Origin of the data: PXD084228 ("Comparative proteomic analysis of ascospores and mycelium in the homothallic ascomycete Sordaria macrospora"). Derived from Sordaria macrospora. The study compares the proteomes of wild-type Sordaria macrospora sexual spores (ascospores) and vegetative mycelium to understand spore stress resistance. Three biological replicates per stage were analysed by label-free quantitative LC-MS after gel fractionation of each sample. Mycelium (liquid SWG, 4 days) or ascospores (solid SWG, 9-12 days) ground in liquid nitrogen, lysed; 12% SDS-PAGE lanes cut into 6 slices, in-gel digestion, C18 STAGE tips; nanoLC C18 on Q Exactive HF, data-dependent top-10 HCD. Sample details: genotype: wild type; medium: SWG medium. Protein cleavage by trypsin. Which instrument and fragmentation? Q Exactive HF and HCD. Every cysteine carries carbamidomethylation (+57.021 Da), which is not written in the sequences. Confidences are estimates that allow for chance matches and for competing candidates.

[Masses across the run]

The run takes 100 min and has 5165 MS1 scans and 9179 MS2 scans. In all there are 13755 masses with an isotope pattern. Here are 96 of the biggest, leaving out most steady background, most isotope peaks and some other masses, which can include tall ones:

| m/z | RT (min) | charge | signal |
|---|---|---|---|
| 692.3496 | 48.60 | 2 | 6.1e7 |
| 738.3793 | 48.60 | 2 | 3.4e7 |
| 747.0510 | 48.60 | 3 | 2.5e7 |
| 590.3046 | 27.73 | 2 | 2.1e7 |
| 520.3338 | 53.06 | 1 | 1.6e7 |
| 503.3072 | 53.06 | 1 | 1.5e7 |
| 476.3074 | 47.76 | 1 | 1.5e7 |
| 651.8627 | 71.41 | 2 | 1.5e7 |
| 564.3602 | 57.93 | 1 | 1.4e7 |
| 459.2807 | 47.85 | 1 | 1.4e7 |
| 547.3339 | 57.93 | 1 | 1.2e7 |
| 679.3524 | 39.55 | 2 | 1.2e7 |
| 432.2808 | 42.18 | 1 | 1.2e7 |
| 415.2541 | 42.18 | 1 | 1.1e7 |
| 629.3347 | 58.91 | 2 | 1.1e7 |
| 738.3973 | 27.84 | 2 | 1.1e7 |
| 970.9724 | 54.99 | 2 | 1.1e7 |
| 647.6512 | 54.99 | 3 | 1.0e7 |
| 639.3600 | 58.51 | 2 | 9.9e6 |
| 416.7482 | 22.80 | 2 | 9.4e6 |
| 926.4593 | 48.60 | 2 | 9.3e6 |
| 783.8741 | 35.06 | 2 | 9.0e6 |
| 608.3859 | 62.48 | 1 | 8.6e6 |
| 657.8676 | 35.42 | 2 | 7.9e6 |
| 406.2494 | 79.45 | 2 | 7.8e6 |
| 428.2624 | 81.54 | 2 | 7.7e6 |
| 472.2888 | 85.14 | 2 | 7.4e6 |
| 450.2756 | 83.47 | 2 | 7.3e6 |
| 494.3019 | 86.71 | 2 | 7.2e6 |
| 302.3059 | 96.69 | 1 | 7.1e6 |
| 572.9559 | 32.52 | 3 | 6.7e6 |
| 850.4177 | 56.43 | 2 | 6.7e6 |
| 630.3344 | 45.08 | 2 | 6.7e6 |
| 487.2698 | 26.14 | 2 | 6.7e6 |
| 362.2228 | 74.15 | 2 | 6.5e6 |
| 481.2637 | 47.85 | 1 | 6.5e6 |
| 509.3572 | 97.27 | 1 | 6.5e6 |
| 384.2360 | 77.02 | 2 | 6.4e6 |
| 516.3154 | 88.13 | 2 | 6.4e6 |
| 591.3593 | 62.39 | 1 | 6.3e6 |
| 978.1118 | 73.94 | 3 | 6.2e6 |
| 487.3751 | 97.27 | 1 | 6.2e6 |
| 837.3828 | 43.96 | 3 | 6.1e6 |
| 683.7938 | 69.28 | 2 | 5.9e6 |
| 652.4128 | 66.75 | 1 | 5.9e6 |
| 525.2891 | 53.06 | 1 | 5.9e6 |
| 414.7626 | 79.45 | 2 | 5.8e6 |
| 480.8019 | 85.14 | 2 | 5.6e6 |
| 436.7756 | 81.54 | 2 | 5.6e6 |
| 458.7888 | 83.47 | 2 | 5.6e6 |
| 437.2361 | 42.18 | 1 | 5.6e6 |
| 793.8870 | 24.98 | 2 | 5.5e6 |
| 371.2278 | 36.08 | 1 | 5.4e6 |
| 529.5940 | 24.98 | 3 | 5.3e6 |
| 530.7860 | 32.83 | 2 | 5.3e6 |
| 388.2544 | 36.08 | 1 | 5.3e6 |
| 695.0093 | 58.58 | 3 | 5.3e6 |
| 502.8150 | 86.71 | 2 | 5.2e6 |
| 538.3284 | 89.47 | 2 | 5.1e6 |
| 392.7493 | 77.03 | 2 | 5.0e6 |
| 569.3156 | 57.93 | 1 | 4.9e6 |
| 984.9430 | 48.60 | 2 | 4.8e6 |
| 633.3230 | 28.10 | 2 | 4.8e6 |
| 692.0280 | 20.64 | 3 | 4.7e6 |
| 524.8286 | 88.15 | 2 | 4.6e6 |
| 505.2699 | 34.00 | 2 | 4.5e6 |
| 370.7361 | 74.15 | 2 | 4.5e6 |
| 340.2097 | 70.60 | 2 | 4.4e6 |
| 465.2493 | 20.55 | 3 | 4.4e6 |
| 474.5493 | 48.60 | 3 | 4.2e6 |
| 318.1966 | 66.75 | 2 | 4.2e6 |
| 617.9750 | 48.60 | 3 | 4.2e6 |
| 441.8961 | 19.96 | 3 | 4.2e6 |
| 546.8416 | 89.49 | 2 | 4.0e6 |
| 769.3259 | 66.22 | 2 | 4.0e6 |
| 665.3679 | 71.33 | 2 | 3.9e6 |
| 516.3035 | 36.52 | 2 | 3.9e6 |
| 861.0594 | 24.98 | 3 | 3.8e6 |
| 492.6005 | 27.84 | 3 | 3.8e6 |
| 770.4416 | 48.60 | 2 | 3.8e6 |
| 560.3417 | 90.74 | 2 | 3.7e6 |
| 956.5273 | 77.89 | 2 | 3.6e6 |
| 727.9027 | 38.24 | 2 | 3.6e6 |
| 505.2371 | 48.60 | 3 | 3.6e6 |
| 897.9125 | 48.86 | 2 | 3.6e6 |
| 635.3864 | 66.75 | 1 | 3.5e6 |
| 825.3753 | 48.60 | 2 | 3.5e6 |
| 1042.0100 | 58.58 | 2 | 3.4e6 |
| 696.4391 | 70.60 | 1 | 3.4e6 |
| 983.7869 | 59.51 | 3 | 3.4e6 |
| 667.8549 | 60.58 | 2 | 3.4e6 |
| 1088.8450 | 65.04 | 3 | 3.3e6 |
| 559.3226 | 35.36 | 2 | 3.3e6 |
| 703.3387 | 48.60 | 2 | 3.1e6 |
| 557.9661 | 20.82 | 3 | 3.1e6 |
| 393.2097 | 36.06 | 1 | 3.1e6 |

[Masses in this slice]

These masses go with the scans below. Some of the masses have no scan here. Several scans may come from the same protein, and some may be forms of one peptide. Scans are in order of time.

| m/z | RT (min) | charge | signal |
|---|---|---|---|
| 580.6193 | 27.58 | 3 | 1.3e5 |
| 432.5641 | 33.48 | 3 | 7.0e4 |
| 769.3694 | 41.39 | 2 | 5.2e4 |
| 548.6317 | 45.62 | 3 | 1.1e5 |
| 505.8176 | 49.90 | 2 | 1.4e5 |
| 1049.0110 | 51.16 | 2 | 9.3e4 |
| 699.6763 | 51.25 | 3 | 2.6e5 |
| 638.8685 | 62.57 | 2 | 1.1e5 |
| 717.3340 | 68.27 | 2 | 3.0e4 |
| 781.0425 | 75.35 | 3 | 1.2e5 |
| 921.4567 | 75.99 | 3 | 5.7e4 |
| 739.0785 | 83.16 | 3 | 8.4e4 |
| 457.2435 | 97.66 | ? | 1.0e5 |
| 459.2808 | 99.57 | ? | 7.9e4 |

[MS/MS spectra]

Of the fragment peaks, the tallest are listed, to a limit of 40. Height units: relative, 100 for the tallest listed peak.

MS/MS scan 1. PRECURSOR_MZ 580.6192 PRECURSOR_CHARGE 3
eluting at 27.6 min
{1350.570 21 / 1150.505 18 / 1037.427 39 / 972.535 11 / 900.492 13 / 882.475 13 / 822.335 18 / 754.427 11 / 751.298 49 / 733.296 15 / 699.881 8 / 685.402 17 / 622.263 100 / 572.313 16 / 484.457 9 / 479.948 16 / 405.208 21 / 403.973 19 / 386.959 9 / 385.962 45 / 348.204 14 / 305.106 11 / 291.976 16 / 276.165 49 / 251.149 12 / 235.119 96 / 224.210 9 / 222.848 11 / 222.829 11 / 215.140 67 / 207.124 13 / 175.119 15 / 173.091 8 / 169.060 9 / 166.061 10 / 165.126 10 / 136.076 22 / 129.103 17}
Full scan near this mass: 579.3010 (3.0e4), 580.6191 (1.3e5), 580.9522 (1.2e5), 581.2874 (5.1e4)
Fragment annotation: 175.119 = y(1) +R; 276.165 = y(2) +T; 405.208 = y(3) +E; 622.263 = y(5) +GC; 751.298 = y(6) +E; 822.335 = y(7) +A; 1037.427 = y(9) +SQ; 1150.505 = y(10) +I; 733.296 = y(6)-H2O; 572.313 = b(5)-H2O; 685.402 = b(6)-H2O; 900.492 = b(8)-H2O; 215.140 = a(2); 207.124 = PH-CO internal; 235.119 = PH internal; 251.149 = HI internal; 348.204 = LPH internal
Best candidate: ELLPHISQAEGCETR
Certainty: 99%
Source protein: DNA-directed RNA polymerase subunit beta (SMACR_08679, A0A8S8ZMF5)

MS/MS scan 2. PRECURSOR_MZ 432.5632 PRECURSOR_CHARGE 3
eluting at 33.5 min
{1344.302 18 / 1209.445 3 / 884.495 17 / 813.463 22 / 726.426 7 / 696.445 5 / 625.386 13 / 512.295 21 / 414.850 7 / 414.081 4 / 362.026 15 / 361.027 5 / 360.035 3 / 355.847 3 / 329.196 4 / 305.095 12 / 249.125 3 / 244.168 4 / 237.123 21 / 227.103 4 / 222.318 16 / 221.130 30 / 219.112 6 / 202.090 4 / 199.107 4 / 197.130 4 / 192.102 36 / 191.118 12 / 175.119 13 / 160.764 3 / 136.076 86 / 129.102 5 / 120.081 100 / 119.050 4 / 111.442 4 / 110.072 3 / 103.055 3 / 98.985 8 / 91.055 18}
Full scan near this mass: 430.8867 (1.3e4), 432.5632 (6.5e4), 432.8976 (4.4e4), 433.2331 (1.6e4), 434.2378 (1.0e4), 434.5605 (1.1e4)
Fragment annotation: 175.119 = y(1) +R; 512.295 = y(4) +SHL; 726.426 = y(6) +TL; 813.463 = y(7) +S; 884.495 = y(8) +A; 237.123 = a(2); 191.118 = FA-CO internal; 219.112 = FA internal; 221.130 = TF-CO internal; 249.125 = TF internal; 110.072 = Imm-H; 120.081 = Imm-F; 136.076 = Imm-Y
Best candidate: YTFASTLSHLR
Certainty: 99%
Source protein: DNA-directed RNA polymerase subunit beta (SMACR_08679, A0A8S8ZMF5)

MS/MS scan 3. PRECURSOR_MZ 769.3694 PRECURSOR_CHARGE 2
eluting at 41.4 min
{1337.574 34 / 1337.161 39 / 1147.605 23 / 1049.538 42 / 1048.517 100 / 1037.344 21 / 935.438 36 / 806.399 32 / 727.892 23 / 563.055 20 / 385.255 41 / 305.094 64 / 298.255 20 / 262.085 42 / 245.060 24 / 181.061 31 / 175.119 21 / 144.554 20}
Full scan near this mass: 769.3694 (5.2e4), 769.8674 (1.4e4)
Fragment annotation: 175.119 = y(1) +R; 385.255 = y(3) +PL; 806.399 = y(6) +EYE; 935.438 = y(7) +E; 1048.517 = y(8) +L; 1147.605 = y(9) +V; 262.085 = b(2) +NM(ox); 245.060 = b(2)-NH3
Best candidate: NM(ox)EVLEEYEPLR
Certainty: 99%
Source protein: DNA-directed RNA polymerase subunit beta (SMACR_08679, A0A8S8ZMF5)

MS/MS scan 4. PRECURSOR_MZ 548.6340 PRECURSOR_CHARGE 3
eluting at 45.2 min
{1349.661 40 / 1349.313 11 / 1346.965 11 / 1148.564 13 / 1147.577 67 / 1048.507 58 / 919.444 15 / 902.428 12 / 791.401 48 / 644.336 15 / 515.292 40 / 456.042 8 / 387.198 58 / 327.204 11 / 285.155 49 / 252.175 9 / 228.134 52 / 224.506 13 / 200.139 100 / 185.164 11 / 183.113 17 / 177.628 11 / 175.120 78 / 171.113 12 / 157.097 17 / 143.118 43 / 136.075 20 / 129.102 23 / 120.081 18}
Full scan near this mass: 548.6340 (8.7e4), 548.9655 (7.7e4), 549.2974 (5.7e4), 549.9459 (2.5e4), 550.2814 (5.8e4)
Fragment annotation: 175.120 = y(1) +R; 387.198 = y(3) +PD; 515.292 = y(4) +K; 644.336 = y(5) +E; 791.401 = y(6) +F; 1048.507 = y(8) +EQ; 1147.577 = y(9) +V; 157.097 = b(2) +VG; 902.428 = y(7)-NH3; 252.175 = b(3)-H2O; 129.102 = a(2); 143.118 = GI-CO internal; 171.113 = GI internal; 200.139 = IN-CO internal; 228.134 = IN internal; 285.155 = GIN internal; 327.204 = NIV internal; 120.081 = Imm-F
Best candidate: VGINIVEQFEKPDR
Certainty: 99%
Source protein: DNA-directed RNA polymerase subunit beta (SMACR_08679, A0A8S8ZMF5)

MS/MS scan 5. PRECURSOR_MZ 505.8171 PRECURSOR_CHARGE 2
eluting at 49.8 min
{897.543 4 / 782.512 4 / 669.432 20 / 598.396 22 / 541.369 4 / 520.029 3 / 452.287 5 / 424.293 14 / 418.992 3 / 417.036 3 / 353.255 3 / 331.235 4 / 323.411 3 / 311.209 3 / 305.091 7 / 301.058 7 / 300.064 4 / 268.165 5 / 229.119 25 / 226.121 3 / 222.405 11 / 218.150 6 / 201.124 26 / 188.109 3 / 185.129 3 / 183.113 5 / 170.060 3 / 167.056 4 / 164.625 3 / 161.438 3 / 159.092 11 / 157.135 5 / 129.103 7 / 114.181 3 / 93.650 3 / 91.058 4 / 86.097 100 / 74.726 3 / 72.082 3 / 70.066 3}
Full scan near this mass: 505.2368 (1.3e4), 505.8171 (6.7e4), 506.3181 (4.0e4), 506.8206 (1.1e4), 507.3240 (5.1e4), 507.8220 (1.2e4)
Fragment annotation: 218.150 = y(2) +AK; 331.235 = y(3) +L; 541.369 = y(5) +PL; 598.396 = y(6) +G; 669.432 = y(7) +A; 782.512 = y(8) +L; 897.543 = y(9) +D; 229.119 = b(2) +LD; 129.103 = y(1)-H2O; 201.124 = a(2); 157.135 = LA-CO internal; 185.129 = LA internal; 226.121 = AGP internal; 268.165 = GPL internal; 70.066 = Imm-P; 86.097 = Imm-L/I
Best candidate: LDLAGPLLAK
Certainty: 99%
Source protein: DNA-directed RNA polymerase subunit beta (SMACR_08679, A0A8S8ZMF5)

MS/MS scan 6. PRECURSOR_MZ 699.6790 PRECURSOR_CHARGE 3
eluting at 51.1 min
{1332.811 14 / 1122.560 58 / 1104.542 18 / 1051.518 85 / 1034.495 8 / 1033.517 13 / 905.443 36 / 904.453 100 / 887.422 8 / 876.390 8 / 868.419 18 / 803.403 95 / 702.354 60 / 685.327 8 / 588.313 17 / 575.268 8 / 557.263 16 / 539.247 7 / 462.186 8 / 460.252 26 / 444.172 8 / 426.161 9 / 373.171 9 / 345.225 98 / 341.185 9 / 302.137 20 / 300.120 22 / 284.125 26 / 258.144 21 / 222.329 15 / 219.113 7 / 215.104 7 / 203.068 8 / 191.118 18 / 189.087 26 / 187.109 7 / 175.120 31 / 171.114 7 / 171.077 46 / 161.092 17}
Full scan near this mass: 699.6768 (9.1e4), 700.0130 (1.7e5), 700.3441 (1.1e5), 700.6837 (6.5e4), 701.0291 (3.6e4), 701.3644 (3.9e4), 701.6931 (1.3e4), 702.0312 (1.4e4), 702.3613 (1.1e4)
Fragment annotation: 175.120 = y(1) +R; 345.225 = y(3) +GL; 460.252 = y(4) +D; 588.313 = y(5) +Q; 702.354 = y(6) +N; 803.403 = y(7) +T; 904.453 = y(8) +T; 1051.518 = y(9) +F; 1122.560 = y(10) +A; 189.087 = b(2) +ST; 462.186 = b(5) +ESG; 575.268 = b(6) +I; 876.390 = b(9) +VDS; 685.327 = y(6)-NH3; 887.422 = y(8)-NH3; 1033.517 = y(9)-H2O; 1034.495 = y(9)-NH3; 1104.542 = y(10)-H2O; 171.077 = b(2)-H2O; 300.120 = b(3)-H2O; 444.172 = b(5)-H2O; 557.263 = b(6)-H2O; 161.092 = a(2); 171.114 = GI internal; 187.109 = SV internal; 191.118 = AF-CO internal; 203.068 = DS internal; 215.104 = VD internal; 219.113 = AF internal; 258.144 = SGI internal; 284.125 = VDS-H2O internal; 302.137 = VDS internal; 373.171 = DSVA internal
Best candidate: STESGIVDSVAFTTNQDGLR
Certainty: 99%
Source protein: DNA-directed RNA polymerase subunit beta (SMACR_08679, A0A8S8ZMF5)

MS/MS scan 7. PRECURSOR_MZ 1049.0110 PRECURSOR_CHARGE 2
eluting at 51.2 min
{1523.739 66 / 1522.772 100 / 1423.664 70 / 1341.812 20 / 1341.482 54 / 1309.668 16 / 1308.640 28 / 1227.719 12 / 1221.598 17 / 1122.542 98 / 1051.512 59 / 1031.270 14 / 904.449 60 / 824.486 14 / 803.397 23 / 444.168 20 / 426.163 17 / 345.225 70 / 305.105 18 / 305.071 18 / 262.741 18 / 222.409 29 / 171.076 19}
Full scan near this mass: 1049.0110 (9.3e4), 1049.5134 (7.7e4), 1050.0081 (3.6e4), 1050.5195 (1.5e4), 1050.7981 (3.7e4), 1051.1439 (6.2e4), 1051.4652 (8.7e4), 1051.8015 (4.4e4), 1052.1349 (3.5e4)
The same neutral mass as scan 6, at another charge and at about the same time. The peaks in common include that scan's y(3), y(7), y(8), y(9) and y(10).
Fragment annotation: 345.225 = y(3) +GLR; 803.397 = y(7); 904.449 = y(8) +T; 1051.512 = y(9) +F; 1122.542 = y(10) +A; 1308.640 = y(12) +SV; 1423.664 = y(13) +D; 1522.772 = y(14) +V; 171.076 = b(2)-H2O; 444.168 = b(5)-H2O
Best candidate: STESGIVDSVAFTTNQDGLR
Certainty: 90%
Source protein: DNA-directed RNA polymerase subunit beta (SMACR_08679, A0A8S8ZMF5)

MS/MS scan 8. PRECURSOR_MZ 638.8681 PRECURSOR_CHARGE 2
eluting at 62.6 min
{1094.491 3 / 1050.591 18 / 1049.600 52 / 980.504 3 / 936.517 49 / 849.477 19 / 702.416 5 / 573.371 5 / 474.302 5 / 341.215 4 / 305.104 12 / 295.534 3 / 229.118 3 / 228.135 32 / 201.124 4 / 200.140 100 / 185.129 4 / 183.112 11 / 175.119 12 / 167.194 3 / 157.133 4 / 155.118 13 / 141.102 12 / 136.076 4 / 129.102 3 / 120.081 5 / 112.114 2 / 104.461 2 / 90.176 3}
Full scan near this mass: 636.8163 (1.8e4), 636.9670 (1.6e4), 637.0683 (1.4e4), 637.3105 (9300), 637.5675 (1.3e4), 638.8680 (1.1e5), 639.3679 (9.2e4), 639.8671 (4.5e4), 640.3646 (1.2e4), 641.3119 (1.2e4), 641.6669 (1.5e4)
Fragment annotation: 175.119 = y(1) +R; 474.302 = y(4) +SLV; 573.371 = y(5) +V; 702.416 = y(6) +E; 849.477 = y(7) +F; 936.517 = y(8) +S; 1049.600 = y(9) +I; 228.135 = b(2) +NI; 341.215 = b(3) +I; 200.140 = a(2); 183.112 = IS-H2O internal; 201.124 = IS internal; 229.118 = EV internal; 120.081 = Imm-F
Best candidate: NIISFEVSLVR
Certainty: 99%
Source protein: DNA-directed RNA polymerase subunit beta (SMACR_08679, A0A8S8ZMF5)

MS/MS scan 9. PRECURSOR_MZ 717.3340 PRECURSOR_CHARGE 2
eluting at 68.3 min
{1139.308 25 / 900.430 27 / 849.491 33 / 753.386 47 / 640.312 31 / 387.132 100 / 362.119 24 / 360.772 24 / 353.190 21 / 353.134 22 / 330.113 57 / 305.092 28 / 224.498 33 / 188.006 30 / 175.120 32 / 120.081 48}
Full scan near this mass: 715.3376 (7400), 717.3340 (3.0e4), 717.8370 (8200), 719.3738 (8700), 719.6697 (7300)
Fragment annotation: 175.120 = y(1) +R; 640.312 = y(5); 753.386 = y(6) +L; 330.113 = b(3) +(pyro)-QAM(ox); 387.132 = b(4) +G; 120.081 = Imm-F
Best candidate: (pyro)-QAM(ox)GFFLTNYSR
Certainty: 90%
Source protein: DNA-directed RNA polymerase subunit beta (SMACR_08679, A0A8S8ZMF5)

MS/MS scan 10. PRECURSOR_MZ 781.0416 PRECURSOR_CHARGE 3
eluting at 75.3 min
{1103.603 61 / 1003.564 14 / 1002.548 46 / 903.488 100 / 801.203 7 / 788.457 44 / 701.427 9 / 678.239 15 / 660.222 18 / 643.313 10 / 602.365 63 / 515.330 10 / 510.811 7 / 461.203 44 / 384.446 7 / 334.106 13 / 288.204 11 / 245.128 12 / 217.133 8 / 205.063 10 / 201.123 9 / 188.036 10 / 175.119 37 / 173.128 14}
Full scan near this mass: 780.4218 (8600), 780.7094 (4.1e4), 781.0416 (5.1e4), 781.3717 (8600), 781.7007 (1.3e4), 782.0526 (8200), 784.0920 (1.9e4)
Fragment annotation: 175.119 = y(1) +R; 288.204 = y(2) +L; 515.330 = y(4) +NL; 602.365 = y(5) +S; 701.427 = y(6) +V; 788.457 = y(7) +S; 903.488 = y(8) +D; 1002.548 = y(9) +V; 1103.603 = y(10) +T; 205.063 = b(2) +GM(ox); 334.106 = b(3) +E; 678.239 = b(7); 660.222 = b(7)-H2O; 173.128 = VT-CO internal; 201.123 = VT internal; 217.133 = PF-CO internal; 245.128 = PF internal; 461.203 = PFTD internal
Best candidate: GM(ox)EGDATPFTDVTVDSVSNLLR via the M+1 peak
Certainty: 99%
Source protein: DNA-directed RNA polymerase subunit beta (SMACR_08679, A0A8S8ZMF5)

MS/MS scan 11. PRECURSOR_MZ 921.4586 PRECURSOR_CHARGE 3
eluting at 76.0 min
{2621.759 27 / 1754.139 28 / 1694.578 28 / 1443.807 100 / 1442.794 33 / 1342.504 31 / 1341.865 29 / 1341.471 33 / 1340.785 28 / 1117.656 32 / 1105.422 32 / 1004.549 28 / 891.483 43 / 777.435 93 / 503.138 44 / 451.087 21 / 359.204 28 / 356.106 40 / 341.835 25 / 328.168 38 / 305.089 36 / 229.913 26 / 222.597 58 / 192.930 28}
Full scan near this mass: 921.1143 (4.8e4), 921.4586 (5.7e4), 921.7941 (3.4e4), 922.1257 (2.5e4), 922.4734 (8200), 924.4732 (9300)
Fragment annotation: 359.204 = y(3) +PSR; 777.435 = y(7); 891.483 = y(8) +N; 1004.549 = y(9) +I; 1117.656 = y(10) +I; 1442.794 = y(13) +PDI; 356.106 = b(3)-NH3
Best candidate: QEDMPFTAEGITPDIIINPHAIPSR
Certainty: 90%
Source protein: DNA-directed RNA polymerase subunit beta (SMACR_08679, A0A8S8ZMF5)

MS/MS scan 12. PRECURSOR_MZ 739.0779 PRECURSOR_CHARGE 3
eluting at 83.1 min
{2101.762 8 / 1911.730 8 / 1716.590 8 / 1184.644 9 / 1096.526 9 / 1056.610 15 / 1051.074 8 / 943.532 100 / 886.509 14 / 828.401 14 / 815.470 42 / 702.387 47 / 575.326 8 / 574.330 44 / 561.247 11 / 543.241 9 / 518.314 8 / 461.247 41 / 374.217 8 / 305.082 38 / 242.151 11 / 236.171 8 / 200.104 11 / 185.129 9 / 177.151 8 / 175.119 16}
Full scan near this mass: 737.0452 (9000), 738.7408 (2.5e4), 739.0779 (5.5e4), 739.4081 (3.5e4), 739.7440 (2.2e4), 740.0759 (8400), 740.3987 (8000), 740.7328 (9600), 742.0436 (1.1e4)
Fragment annotation: no ion series assigned
Best candidate: not identified

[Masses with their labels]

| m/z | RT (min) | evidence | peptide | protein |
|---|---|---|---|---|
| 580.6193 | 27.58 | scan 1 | ELLPHISQAEGCETR | DNA-directed RNA polymerase subunit beta (A0A8S8ZMF5) |
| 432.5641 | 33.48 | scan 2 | YTFASTLSHLR | DNA-directed RNA polymerase subunit beta (A0A8S8ZMF5) |
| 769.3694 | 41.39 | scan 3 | NM(ox)EVLEEYEPLR | DNA-directed RNA polymerase subunit beta (A0A8S8ZMF5) |
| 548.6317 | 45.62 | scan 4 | VGINIVEQFEKPDR | DNA-directed RNA polymerase subunit beta (A0A8S8ZMF5) |
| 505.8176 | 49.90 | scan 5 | LDLAGPLLAK | DNA-directed RNA polymerase subunit beta (A0A8S8ZMF5) |
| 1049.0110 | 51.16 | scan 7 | STESGIVDSVAFTTNQDGLR | DNA-directed RNA polymerase subunit beta (A0A8S8ZMF5) |
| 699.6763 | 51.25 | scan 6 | STESGIVDSVAFTTNQDGLR | DNA-directed RNA polymerase subunit beta (A0A8S8ZMF5) |
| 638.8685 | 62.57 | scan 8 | NIISFEVSLVR | DNA-directed RNA polymerase subunit beta (A0A8S8ZMF5) |
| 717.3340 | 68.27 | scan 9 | (pyro)-QAM(ox)GFFLTNYSR | DNA-directed RNA polymerase subunit beta (A0A8S8ZMF5) |
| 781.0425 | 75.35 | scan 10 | GM(ox)EGDATPFTDVTVDSVSNLLR via the M+1 peak | DNA-directed RNA polymerase subunit beta (A0A8S8ZMF5) |
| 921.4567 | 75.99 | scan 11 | QEDMPFTAEGITPDIIINPHAIPSR | DNA-directed RNA polymerase subunit beta (A0A8S8ZMF5) |
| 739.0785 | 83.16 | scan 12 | unknown | - |
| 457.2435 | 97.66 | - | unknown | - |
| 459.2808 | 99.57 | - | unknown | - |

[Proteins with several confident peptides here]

- Scans 1, 2, 3, 4, 5, 6, 7, 8, 9, 10 and 11: 10 peptides of DNA-directed RNA polymerase subunit beta (SMACR_08679, A0A8S8ZMF5). These scans cover residues 412-426, 459-468, 539-549, 602-613, 647-657, 824-835, 914-927, 991-1010, 1044-1068 and 1087-1108 of its 1274 residues.